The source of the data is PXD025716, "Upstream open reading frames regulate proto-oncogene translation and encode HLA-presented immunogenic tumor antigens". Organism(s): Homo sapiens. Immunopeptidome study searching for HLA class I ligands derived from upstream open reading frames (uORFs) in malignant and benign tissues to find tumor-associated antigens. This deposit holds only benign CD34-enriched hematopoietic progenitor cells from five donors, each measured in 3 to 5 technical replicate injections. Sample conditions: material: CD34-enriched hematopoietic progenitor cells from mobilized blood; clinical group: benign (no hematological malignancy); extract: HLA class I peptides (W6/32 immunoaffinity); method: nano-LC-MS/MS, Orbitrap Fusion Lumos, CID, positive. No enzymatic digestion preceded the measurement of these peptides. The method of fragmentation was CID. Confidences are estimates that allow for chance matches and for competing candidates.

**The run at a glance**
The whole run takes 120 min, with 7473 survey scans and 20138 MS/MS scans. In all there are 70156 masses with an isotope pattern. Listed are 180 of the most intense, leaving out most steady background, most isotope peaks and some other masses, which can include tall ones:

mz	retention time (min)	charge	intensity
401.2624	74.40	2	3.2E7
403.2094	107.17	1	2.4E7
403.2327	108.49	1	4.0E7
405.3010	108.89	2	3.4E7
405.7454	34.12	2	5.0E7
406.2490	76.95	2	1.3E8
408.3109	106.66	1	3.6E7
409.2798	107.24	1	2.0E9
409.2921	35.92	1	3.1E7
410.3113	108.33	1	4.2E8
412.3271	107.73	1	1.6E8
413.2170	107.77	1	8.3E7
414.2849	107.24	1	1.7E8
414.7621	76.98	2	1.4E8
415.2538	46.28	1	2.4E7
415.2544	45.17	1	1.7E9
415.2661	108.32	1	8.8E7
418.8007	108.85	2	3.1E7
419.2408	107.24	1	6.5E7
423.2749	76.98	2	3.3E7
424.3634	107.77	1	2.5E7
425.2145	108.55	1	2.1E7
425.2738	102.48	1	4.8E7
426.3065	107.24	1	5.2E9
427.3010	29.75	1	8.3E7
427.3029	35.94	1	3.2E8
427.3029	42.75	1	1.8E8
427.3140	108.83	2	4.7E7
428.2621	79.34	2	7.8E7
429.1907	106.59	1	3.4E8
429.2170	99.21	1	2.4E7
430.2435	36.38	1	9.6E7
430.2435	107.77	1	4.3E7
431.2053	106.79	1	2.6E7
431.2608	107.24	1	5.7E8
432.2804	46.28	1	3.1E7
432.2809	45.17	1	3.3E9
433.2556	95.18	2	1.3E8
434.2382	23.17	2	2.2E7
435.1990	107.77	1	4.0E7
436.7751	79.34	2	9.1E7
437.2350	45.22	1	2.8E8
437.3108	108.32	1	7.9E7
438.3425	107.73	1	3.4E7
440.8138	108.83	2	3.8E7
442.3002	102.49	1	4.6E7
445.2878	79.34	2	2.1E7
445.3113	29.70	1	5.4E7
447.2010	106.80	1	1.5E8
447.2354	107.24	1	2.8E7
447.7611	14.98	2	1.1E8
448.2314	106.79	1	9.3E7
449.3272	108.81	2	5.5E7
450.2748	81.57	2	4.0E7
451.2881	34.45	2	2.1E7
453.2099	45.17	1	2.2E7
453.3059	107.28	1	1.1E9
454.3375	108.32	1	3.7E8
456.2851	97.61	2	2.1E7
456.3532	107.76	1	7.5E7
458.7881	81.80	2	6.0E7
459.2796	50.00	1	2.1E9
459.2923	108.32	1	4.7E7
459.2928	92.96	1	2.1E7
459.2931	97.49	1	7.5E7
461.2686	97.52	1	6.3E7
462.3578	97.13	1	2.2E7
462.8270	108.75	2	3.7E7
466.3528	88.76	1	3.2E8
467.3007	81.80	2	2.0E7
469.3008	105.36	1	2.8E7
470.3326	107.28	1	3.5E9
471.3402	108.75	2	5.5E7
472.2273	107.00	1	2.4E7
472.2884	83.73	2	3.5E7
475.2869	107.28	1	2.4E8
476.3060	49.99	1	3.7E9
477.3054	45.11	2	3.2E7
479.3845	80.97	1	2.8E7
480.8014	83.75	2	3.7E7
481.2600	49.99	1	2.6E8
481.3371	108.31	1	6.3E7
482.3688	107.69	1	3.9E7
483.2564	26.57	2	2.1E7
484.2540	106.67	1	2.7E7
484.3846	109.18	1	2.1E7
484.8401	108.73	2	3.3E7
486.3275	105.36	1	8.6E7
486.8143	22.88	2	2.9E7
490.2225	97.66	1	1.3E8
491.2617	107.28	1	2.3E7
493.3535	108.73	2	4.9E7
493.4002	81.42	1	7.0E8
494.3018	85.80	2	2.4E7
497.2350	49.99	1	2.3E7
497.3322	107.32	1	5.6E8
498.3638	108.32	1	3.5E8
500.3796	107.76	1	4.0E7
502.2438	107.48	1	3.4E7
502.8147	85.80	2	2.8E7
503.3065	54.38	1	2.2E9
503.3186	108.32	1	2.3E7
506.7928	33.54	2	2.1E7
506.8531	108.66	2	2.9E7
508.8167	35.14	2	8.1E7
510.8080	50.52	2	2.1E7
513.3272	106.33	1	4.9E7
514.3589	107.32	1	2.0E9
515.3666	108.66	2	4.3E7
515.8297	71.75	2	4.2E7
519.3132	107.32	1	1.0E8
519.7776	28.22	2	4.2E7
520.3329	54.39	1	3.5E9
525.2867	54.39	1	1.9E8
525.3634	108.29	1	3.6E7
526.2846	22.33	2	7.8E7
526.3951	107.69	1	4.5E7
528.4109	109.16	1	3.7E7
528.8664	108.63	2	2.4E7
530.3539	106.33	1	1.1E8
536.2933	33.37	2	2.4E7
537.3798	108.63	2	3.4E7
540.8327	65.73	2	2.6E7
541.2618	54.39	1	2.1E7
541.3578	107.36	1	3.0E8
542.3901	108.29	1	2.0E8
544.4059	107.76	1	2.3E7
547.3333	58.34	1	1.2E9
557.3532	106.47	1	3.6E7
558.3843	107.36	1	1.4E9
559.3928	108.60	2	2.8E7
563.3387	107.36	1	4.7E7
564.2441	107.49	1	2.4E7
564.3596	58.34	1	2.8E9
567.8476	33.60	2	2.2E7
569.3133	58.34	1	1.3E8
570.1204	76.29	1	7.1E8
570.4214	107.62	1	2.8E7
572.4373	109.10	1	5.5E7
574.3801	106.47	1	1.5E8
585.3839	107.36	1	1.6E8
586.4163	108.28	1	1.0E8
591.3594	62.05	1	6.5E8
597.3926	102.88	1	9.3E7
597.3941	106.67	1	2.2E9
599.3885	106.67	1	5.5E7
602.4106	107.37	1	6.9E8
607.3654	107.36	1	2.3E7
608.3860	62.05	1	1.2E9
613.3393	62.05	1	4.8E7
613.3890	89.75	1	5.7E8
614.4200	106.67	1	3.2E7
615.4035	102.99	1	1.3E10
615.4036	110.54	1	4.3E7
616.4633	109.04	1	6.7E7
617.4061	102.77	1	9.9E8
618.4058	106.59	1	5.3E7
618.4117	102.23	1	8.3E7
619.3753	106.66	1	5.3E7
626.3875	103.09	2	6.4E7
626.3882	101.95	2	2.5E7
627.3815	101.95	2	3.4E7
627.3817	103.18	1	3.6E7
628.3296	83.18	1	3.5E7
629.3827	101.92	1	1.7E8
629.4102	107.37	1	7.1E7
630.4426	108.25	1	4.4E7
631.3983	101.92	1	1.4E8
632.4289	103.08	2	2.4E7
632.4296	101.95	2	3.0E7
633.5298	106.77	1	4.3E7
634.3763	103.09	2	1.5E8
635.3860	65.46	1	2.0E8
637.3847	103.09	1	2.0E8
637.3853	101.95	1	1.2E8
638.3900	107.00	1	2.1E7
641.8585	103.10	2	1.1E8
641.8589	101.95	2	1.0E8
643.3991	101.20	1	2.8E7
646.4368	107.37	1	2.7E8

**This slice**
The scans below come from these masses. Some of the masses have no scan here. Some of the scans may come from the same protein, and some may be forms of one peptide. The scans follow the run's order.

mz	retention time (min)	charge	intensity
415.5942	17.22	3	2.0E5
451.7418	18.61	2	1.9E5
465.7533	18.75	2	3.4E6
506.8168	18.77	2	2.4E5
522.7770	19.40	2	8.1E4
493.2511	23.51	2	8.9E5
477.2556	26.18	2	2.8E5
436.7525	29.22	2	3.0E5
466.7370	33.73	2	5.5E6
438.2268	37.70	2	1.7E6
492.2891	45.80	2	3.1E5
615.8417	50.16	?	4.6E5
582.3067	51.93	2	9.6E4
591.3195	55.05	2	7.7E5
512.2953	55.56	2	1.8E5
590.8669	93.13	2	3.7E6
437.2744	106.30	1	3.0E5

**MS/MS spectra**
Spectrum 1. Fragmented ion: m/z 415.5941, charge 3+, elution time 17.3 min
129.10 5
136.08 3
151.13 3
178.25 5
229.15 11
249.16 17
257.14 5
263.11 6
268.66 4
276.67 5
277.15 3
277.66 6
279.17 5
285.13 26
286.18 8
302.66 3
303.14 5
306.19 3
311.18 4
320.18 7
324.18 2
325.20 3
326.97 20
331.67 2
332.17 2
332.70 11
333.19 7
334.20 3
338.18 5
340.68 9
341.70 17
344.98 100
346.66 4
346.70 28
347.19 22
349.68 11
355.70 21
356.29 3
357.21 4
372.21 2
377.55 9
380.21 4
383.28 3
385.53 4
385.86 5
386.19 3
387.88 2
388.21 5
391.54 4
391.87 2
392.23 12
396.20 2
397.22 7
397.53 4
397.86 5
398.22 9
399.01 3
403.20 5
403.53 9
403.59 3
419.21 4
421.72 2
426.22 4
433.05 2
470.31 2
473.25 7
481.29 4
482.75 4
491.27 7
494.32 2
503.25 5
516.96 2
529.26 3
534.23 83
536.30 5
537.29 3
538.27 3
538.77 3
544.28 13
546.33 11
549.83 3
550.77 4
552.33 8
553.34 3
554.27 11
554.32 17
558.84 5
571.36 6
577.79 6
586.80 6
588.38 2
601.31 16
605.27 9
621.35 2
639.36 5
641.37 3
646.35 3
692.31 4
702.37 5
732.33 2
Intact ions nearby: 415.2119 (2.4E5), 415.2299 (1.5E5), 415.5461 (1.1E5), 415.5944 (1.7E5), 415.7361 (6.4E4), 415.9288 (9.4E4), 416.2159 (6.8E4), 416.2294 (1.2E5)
Assignments: y_1-H2O at 129.10; b_3 at 383.28; b_4 at 470.31; y_5 at 546.33; b_10^2+ at 549.83; b_5-H2O at 553.34; b_5 at 571.36
Candidate peptides:
1. RLLSTKGTLQK, 90%
Protein: Plexin-D1 (PLXND1, Q9Y4D7)

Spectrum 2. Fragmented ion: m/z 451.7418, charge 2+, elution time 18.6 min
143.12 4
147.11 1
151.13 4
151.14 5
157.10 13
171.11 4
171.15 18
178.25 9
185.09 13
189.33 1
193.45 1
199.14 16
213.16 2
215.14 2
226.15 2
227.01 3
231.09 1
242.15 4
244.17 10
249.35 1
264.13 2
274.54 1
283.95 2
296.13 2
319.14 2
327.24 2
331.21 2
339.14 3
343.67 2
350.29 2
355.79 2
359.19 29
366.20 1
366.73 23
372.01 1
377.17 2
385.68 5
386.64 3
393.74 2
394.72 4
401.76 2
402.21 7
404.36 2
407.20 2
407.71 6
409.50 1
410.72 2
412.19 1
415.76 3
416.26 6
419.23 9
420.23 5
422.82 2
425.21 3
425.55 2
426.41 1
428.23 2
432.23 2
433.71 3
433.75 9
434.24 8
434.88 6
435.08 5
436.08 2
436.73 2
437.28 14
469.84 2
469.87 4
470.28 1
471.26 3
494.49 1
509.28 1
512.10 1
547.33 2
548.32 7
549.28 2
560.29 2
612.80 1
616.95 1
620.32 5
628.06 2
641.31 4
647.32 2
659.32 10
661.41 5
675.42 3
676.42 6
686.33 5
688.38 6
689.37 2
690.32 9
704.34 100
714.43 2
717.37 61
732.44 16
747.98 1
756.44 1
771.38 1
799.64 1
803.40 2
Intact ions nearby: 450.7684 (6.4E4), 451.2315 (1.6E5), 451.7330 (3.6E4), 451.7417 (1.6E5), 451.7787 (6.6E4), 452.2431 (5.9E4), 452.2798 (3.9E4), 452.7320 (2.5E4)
Assignments: y_1 at 147.11; a_2 at 171.15; b_2 at 199.14; y_2-H2O at 226.15; y_2 at 244.17; y_7-H2O^2+ at 343.67; y_8^2+ at 402.21; y_4 at 432.23; b_5 at 471.26; y_5 at 560.29; b_7-H2O at 641.31; y_6 at 647.32; b_7 at 659.32; y_7-H2O at 686.33; y_7 at 704.34; y_8 at 803.40
Candidate peptides:
1. VVGSQGMPK, 99%
Protein: T-complex protein 1 subunit alpha (TCP1, P17987)

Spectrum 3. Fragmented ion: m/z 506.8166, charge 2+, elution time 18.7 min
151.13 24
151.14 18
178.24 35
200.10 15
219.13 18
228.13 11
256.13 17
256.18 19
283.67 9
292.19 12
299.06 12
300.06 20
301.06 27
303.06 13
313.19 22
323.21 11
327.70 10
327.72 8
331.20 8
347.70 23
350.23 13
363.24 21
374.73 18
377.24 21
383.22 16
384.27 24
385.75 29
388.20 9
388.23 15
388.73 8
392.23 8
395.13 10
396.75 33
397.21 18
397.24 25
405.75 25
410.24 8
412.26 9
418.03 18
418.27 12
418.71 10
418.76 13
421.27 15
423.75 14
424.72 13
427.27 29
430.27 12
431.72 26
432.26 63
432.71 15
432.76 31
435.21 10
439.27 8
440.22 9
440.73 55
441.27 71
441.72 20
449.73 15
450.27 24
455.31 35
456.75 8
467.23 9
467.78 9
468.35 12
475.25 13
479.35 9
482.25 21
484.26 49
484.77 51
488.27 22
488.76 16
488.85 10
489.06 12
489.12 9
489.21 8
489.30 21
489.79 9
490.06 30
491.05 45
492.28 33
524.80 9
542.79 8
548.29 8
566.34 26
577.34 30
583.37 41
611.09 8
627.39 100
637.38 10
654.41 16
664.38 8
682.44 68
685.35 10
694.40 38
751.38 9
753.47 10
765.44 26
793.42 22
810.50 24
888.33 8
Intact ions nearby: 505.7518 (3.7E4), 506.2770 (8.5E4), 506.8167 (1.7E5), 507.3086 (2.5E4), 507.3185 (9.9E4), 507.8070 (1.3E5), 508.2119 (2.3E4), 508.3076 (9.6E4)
Assignments: b_2 at 256.18; b_5-NH3^2+ at 283.67; b_5^2+ at 292.19; y_3-H2O at 313.19; y_3 at 331.20; b_3 at 384.27; b_7-H2O^2+ at 396.75; b_7-NH3^2+ at 397.24; b_7^2+ at 405.75; y_4 at 430.27; b_8-H2O^2+ at 432.26; b_8-NH3^2+ at 432.76; b_8^2+ at 441.27; b_4 at 455.31; b_5-NH3 at 566.34; b_5 at 583.37; b_6 at 682.44; b_7 at 810.50
Candidate peptides:
1. RVKAQVQAL, 99%
Protein: Protein PML (PML, P29590)

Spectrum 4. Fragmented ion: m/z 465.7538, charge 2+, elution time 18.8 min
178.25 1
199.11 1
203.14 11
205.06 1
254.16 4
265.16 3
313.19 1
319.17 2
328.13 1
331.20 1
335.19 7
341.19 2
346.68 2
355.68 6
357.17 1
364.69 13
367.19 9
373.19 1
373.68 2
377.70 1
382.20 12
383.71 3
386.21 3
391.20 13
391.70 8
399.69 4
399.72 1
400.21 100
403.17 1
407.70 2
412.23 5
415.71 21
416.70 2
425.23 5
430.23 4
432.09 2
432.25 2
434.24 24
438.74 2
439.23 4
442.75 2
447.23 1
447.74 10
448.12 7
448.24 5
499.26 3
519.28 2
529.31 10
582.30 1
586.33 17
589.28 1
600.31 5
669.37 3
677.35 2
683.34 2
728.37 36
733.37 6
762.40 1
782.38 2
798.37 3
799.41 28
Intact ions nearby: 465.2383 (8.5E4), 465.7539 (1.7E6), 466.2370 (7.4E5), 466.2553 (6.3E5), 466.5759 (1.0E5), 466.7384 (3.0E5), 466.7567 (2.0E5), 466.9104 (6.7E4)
Assignments: y_2 at 203.14; b_2 at 254.16; y_3-H2O at 313.19; y_3 at 331.20; b_3 at 341.19; b_7-H2O^2+ at 355.68; b_7^2+ at 364.69; b_8-H2O^2+ at 391.20; b_8-NH3^2+ at 391.70; b_8^2+ at 400.21; b_4 at 412.23; b_5 at 499.26; y_5 at 519.28; b_6-H2O at 582.30; b_6 at 600.31; y_7 at 677.35; b_7 at 728.37; b_8-NH3 at 782.38; b_8 at 799.41
Candidate peptides:
1. RPSASTQAL, 99%
Protein: DNA damage-binding protein 1 (DDB1, Q16531)

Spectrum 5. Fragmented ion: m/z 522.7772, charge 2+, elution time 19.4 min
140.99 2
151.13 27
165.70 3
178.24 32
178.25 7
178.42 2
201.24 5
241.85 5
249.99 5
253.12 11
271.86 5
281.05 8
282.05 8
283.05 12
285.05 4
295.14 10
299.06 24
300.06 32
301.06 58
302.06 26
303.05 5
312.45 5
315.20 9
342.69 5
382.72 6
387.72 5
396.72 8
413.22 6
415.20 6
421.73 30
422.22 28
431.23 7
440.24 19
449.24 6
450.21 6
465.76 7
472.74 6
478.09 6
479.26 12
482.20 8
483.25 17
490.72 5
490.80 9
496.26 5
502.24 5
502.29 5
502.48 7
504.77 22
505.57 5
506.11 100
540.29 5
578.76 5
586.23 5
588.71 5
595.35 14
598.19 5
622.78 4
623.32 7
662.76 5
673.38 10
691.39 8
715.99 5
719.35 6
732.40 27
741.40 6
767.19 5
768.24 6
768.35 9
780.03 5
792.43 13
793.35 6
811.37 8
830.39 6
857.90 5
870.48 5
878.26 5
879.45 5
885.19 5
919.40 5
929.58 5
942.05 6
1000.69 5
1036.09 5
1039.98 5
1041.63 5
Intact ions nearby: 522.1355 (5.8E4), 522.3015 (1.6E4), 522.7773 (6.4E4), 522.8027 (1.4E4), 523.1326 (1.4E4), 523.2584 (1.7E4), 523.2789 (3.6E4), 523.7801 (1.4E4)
Assignments: y_2 at 253.12; b_3-H2O at 295.14; b_7-H2O^2+ at 387.72; b_7^2+ at 396.72; y_7-H2O^2+ at 421.73; y_7-NH3^2+ at 422.22; b_8-H2O^2+ at 431.23; b_8^2+ at 440.24; y_4-H2O at 449.24; b_4 at 450.21; y_8^2+ at 479.26; y_5 at 595.35; b_6-H2O at 673.38; b_6 at 691.39; y_6 at 732.40; b_7 at 792.43
Candidate peptides:
1. SPQHKITSF, 99%
Protein: Protein phosphatase 3 catalytic subunit alpha (PPP3CA, Q08209)

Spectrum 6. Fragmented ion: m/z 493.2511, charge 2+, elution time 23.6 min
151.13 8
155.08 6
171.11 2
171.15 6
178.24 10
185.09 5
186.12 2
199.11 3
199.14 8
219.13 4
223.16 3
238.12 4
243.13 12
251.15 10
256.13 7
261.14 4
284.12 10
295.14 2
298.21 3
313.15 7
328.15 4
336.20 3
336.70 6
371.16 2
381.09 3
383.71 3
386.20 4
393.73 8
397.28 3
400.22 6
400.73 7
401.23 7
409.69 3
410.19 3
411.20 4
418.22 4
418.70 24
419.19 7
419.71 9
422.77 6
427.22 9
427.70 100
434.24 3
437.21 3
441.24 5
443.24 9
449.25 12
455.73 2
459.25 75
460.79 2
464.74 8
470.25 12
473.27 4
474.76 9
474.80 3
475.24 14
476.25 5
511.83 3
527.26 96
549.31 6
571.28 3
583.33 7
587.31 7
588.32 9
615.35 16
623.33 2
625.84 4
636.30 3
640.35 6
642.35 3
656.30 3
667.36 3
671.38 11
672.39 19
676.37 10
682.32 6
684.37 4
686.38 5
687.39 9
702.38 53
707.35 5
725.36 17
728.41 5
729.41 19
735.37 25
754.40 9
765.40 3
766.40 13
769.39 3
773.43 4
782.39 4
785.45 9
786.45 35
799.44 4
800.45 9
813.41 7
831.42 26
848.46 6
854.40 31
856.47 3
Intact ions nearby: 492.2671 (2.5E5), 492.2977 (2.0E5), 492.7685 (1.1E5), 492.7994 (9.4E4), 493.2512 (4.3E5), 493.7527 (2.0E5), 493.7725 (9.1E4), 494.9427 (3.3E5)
Assignments: b_2 at 155.08; internal-PT-CO at 171.11; internal-PT at 199.11; y_2-H2O at 243.13; a_3 at 256.13; y_2 at 261.14; b_3 at 284.12; internal-PTE at 328.15; b_4 at 371.16; b_8-H2O^2+ at 418.70; b_8-NH3^2+ at 419.19; b_8^2+ at 427.70; y_4-H2O at 441.24; y_8-H2O^2+ at 455.73; y_4 at 459.25; y_8^2+ at 464.74; b_5 at 527.26; y_5 at 615.35; y_6-H2O at 684.37; y_6 at 702.38; b_7-H2O at 707.35; b_7 at 725.36; y_7-H2O at 813.41; y_7 at 831.42; b_8 at 854.40
Candidate peptides:
1. GPESRPTEL, 99%
Protein: Calcineurin-binding protein cabin-1 (CABIN1, Q9Y6J0)
Likely interfering peptide: SPAGPGRAASL, charge 2, m/z 492.27; its peaks: b_2 at 185.09; y_2 at 219.13; b_4 at 313.15; b_7 at 623.33; y_7 at 671.38; y_8 at 728.41; b_9 at 765.40; y_9 at 799.44

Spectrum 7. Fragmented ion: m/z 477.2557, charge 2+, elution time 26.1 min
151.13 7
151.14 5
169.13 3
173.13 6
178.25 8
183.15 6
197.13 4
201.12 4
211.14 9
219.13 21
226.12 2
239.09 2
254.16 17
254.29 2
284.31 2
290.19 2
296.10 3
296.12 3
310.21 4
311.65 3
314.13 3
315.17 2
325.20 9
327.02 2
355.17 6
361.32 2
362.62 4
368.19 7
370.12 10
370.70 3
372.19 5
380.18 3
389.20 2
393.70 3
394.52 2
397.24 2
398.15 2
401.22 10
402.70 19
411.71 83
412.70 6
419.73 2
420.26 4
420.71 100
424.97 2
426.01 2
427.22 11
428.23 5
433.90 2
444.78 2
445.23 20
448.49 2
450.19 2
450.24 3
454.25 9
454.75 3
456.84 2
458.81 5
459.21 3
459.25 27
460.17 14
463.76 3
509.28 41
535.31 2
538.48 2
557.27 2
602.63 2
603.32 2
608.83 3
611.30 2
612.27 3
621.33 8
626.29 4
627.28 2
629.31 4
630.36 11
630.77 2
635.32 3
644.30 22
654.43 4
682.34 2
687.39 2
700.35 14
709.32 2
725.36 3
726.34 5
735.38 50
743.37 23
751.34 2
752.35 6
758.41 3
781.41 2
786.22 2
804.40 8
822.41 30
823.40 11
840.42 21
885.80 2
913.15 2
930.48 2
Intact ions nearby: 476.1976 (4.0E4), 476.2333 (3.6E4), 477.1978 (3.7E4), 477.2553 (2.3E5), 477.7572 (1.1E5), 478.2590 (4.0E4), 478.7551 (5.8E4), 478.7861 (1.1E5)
Assignments: internal-PV-CO at 169.13; a_2 at 183.15; internal-PV at 197.13; y_2-H2O at 201.12; b_2 at 211.14; y_2 at 219.13; b_3 at 310.21; y_3-H2O at 315.17; b_7^2+ at 368.19; y_7^2+ at 372.19; b_4 at 397.24; b_8-H2O^2+ at 402.70; b_8^2+ at 411.71; y_8^2+ at 420.71; y_5 at 557.27; b_6-H2O at 603.32; b_6 at 621.33; y_6-H2O at 626.29; y_6 at 644.30; y_7-H2O at 725.36; y_7-NH3 at 726.34; b_7 at 735.38; y_7 at 743.37; b_8-H2O at 804.40; b_8 at 822.41; y_8 at 840.42
Candidate peptides:
1. IPVSSHNSL, 99%
Protein: Myocyte-specific enhancer factor 2C (MEF2C, Q06413)

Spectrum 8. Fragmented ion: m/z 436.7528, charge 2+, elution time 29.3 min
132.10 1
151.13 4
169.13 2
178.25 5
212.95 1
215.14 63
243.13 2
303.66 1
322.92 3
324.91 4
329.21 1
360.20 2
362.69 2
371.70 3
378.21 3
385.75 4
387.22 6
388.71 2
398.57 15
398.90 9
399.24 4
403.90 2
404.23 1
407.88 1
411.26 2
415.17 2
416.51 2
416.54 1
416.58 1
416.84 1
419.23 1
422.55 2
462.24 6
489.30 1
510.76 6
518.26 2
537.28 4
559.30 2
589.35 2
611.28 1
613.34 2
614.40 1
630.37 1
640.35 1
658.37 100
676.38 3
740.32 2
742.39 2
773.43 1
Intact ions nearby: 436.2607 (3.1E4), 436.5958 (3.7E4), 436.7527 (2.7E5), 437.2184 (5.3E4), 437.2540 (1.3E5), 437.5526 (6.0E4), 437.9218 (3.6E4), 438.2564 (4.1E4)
Assignments: a_2 at 169.13; y_2 at 215.14; b_8^2+ at 378.21; y_8^2+ at 387.22; y_4 at 411.26; b_5 at 462.24; b_6 at 559.30; a_7 at 630.37; b_7-H2O at 640.35; b_7 at 658.37; y_7 at 676.38; y_8 at 773.43
Candidate peptides:
1. VPGAHPVPV, 99%
Protein: Protein PML (PML, P29590)

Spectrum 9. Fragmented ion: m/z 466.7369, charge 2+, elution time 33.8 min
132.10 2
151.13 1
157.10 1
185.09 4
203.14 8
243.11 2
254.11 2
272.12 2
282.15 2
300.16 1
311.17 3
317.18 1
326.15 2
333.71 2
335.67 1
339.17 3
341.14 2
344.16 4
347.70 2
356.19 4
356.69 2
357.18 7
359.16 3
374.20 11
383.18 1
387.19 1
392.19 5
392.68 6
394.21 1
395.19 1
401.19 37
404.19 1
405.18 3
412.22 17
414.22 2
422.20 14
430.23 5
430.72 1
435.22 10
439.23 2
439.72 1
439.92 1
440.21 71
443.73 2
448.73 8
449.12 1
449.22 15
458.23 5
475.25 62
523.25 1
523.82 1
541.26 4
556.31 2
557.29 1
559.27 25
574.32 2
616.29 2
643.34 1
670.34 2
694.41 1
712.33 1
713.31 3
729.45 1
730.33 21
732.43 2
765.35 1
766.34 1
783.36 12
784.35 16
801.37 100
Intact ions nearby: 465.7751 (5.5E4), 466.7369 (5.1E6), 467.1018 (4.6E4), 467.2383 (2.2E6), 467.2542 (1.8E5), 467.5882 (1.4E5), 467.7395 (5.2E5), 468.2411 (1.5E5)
Assignments: y_1 at 132.10; a_2 at 157.10; b_2 at 185.09; y_2 at 203.14; internal-GNA at 243.11; b_3-H2O at 254.11; b_3 at 272.12; y_3-NH3 at 300.16; y_3 at 317.18; b_4-H2O at 341.14; internal-TGNA at 344.16; y_4-H2O at 356.19; y_4-NH3 at 357.18; b_4 at 359.16; y_4 at 374.20; a_5 at 430.23; b_5-H2O at 440.21; b_5 at 458.23; y_5 at 475.25; b_6-H2O at 541.26; y_6-H2O at 556.31; y_6-NH3 at 557.29; b_6 at 559.27; y_6 at 574.32; b_7 at 616.29; y_7-H2O at 643.34; b_8-H2O at 712.33; b_8-NH3 at 713.31; b_8 at 730.33; b_9-H2O at 783.36; b_9-NH3 at 784.35; b_9 at 801.37
Candidate peptides:
1. SPSSVTGNAL, 99%
Protein: Telomeric repeat-binding factor 2-interacting protein 1 (TERF2IP, Q9NYB0)

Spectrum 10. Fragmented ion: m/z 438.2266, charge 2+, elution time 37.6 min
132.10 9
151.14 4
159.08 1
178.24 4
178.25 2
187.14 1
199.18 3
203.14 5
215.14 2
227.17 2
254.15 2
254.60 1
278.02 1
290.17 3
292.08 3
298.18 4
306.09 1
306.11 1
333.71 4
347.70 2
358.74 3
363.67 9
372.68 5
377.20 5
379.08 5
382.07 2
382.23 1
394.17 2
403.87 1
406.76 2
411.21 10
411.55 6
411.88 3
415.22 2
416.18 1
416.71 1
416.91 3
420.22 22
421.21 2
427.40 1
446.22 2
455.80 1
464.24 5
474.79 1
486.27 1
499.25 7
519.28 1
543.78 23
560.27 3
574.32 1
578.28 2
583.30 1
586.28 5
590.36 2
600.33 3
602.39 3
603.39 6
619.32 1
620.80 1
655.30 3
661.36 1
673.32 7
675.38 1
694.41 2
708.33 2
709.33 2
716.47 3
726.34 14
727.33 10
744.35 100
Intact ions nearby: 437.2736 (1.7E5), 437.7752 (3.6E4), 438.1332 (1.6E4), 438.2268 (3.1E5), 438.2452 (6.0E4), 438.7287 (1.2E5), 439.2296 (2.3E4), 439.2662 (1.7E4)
Assignments: y_1 at 132.10; internal-SA at 159.08; y_2 at 203.14; y_3 at 290.17; b_3 at 298.18; y_4 at 377.20; y_5-H2O at 446.22; y_5 at 464.24; b_5 at 499.25; y_6-H2O at 560.27; y_6 at 578.28; b_6 at 586.28; b_7-H2O at 655.30; b_7 at 673.32; b_8-H2O at 726.34; b_8-NH3 at 727.33; b_8 at 744.35
Candidate peptides:
1. SPLNSSSAL, 99%
Protein: Guanine nucleotide-binding protein-like 3 (GNL3, Q9BVP2)

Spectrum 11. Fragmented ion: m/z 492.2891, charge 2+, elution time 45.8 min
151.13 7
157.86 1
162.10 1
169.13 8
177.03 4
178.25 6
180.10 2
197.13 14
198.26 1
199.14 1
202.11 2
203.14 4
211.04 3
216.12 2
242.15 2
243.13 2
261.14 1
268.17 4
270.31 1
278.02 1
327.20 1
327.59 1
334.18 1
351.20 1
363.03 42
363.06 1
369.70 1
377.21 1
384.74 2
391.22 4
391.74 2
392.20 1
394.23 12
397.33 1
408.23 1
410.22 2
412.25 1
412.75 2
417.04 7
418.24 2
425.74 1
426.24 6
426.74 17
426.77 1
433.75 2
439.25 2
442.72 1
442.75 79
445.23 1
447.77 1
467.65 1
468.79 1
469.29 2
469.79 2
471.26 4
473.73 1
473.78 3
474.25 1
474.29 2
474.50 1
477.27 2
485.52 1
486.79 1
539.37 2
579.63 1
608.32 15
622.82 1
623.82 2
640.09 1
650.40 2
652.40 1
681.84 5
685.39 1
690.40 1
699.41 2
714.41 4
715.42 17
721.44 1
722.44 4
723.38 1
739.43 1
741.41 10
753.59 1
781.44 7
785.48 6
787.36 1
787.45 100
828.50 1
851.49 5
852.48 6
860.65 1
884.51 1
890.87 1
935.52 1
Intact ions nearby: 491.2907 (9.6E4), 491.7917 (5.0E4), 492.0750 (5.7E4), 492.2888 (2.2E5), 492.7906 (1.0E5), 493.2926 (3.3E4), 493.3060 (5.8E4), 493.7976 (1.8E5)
Assignments: a_2 at 169.13; b_2 at 197.13; y_2 at 203.14; y_3 at 334.18; b_7^2+ at 391.22; y_7^2+ at 394.23; b_8^2+ at 426.74; y_8-H2O^2+ at 433.75; y_8^2+ at 442.75; b_6 at 650.40; y_6 at 690.40; b_7 at 781.44; y_7 at 787.45; b_8 at 852.48; y_8 at 884.51
Candidate peptides:
1. VPPSRLMAL, 99%
Protein: WD40 repeat-containing protein SMU1 (SMU1, Q2TAY7)

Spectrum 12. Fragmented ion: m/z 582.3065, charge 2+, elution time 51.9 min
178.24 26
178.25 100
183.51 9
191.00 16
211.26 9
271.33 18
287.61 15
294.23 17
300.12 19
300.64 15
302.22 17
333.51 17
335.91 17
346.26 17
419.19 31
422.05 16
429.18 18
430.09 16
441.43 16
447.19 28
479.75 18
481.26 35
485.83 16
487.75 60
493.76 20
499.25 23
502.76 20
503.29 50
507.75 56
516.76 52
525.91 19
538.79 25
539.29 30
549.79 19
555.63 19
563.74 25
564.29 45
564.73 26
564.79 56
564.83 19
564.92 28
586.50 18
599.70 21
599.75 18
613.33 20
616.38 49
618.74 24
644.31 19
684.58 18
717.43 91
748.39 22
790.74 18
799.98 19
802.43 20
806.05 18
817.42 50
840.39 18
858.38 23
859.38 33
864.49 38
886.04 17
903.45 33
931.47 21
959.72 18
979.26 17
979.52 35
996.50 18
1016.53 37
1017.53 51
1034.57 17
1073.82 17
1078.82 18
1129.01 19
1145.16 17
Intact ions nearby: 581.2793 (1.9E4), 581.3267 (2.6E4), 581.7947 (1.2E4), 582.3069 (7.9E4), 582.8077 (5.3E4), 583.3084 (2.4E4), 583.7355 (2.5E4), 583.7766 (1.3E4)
Assignments: b_3 at 300.12; a_4 at 419.19; b_4-H2O at 429.18; b_4 at 447.19; y_8-H2O^2+ at 481.26; y_4 at 503.29; b_9-H2O^2+ at 507.75; b_9^2+ at 516.76; y_9^2+ at 538.79; y_9^2+ isotope at 539.29; y_5 at 616.38; y_6 at 717.43; b_7 at 817.42; y_7 at 864.49; b_8 at 931.47; y_8 at 979.52
Candidate peptides:
1. SPDFTLRNTL, 99%
Protein: Fanconi-associated nuclease 1 (FAN1, Q9Y2M0)

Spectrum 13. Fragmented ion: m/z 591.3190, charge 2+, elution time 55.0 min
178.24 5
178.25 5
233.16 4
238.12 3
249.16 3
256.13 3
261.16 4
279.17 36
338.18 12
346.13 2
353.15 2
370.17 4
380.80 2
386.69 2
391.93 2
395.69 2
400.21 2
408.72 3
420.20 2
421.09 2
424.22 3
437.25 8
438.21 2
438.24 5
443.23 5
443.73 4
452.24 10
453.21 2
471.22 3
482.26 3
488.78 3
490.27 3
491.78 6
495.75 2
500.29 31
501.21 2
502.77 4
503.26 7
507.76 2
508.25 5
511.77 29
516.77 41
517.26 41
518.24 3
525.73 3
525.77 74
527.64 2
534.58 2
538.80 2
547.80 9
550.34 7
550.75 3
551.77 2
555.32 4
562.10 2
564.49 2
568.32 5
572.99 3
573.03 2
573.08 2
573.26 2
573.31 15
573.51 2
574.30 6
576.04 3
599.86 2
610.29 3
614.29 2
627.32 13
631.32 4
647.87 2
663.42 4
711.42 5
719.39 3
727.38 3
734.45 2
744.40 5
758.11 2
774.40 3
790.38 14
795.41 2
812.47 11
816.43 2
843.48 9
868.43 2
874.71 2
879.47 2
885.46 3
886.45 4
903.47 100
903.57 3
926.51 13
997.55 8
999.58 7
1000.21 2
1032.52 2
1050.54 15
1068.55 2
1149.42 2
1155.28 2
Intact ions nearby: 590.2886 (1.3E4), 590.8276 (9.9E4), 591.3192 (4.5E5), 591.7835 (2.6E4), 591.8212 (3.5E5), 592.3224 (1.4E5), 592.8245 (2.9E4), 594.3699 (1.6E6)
Assignments: b_3-H2O at 238.12; b_3 at 256.13; y_2-H2O at 261.16; y_2 at 279.17; b_4-NH3 at 353.15; b_4 at 370.17; b_7-H2O^2+ at 386.69; b_7^2+ at 395.69; internal-YLF at 424.22; b_8-H2O^2+ at 443.23; b_8-NH3^2+ at 443.73; b_8^2+ at 452.24; b_5-H2O at 453.21; b_5 at 471.22; y_8-H2O^2+ at 490.27; b_9-H2O^2+ at 516.77; b_9-NH3^2+ at 517.26; b_9^2+ at 525.77; y_9-H2O^2+ at 538.80; y_9^2+ at 547.80; y_4 at 555.32; b_6 at 627.32; y_5 at 711.42; b_7 at 790.38; y_6 at 812.47; b_8-H2O at 885.46; b_8-NH3 at 886.45; b_8 at 903.47; y_7 at 926.51; y_8 at 997.55; b_9-H2O at 1032.52; b_9 at 1050.54
Candidate peptides:
1. SPANTRYLFL, 99%
Protein: Protein phosphatase 3 catalytic subunit alpha (PPP3CA, Q08209) (or a close relative)
Likely interfering peptide: GFQNALIVRY, charge 2, m/z 590.83; its peaks: y_2 at 338.18; y_3 at 437.25; b_5 at 518.24; y_4 at 550.34; b_6 at 631.32; y_5 at 663.42; y_6 at 734.45; b_7 at 744.40; b_8 at 843.48; b_9 at 999.58

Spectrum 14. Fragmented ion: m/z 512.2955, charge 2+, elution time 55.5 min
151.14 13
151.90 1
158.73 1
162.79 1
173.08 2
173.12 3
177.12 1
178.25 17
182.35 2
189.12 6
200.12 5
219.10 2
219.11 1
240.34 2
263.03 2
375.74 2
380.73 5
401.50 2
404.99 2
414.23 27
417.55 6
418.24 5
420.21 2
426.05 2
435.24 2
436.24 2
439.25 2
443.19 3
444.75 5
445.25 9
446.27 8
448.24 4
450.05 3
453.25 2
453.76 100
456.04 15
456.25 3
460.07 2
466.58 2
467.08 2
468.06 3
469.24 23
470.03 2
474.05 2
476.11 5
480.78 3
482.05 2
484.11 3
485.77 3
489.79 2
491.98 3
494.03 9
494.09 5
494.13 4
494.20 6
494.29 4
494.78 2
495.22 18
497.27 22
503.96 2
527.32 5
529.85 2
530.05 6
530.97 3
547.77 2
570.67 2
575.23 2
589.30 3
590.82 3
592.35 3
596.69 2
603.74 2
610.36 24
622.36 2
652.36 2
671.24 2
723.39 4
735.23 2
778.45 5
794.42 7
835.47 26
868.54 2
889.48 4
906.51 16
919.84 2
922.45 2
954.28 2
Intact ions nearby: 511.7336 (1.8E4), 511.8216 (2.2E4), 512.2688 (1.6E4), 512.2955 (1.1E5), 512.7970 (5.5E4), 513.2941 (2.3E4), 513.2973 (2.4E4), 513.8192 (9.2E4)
Assignments: y_2 at 189.12; y_4 at 414.23; b_5 at 497.27; y_5 at 527.32; b_6-H2O at 592.35; b_6 at 610.36; b_8 at 835.47; b_9-NH3 at 889.48; b_9 at 906.51
Candidate peptides:
1. QPLGTLPQAV, 85%
Protein: Poly(U)-binding-splicing factor PUF60 (PUF60, Q9UHX1)

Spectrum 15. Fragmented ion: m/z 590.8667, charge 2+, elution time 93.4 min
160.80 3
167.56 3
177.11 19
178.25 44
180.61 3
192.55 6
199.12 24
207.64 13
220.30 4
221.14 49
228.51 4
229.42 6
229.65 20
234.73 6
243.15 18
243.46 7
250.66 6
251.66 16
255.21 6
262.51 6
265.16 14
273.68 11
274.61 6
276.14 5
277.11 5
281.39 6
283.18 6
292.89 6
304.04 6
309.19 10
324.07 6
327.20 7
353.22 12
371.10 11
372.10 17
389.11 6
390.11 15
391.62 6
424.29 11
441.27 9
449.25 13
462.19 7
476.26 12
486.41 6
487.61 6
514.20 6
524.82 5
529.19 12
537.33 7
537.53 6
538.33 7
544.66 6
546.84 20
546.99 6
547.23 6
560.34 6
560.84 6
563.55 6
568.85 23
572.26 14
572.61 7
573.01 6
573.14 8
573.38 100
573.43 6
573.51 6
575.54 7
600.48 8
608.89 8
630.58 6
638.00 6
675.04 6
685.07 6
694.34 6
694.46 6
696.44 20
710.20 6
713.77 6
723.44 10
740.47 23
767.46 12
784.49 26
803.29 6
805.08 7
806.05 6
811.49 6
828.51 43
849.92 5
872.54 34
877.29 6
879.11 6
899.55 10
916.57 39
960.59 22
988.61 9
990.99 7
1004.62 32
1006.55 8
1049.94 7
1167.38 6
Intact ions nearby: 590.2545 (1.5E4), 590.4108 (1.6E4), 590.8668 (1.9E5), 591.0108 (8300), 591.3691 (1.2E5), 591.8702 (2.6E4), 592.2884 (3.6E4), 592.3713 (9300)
Assignments: -
Candidate peptides: unknown

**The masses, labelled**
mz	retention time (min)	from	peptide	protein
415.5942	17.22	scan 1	RLLSTKGTLQK	PLXND1
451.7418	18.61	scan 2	VVGSQGMPK	TCP1
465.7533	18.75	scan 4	RPSASTQAL	DDB1
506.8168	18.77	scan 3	RVKAQVQAL	PML
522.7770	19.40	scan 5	SPQHKITSF	PPP3CA
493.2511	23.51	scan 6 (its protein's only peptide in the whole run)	GPESRPTEL	CABIN1 (rests on one peptide)
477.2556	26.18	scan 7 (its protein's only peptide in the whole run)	IPVSSHNSL	MEF2C (rests on one peptide)
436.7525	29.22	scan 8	VPGAHPVPV	PML
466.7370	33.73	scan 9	SPSSVTGNAL	TERF2IP
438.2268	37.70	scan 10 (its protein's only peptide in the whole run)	SPLNSSSAL	GNL3 (rests on one peptide)
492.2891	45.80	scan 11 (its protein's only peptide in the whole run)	VPPSRLMAL	SMU1 (rests on one peptide)
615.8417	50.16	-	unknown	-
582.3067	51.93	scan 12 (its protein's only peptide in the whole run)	SPDFTLRNTL	FAN1 (rests on one peptide)
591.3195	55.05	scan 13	SPANTRYLFL	PPP3CA (or a close relative)
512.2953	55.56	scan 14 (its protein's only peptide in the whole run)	QPLGTLPQAV	PUF60 (rests on one peptide)
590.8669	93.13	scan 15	unknown	-
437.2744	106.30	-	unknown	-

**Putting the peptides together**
- Scans 3 and 8: 2 peptides of Protein PML (PML, P29590). These scans cover residues 424-432 and 446-454 of its 882 residues.
- Scans 5 and 13: 2 peptides of Protein phosphatase 3 catalytic subunit alpha (PPP3CA, Q08209). These scans cover residues 107-116 and 462-470 of its 521 residues. 1 of the peptides could also come from a close relative.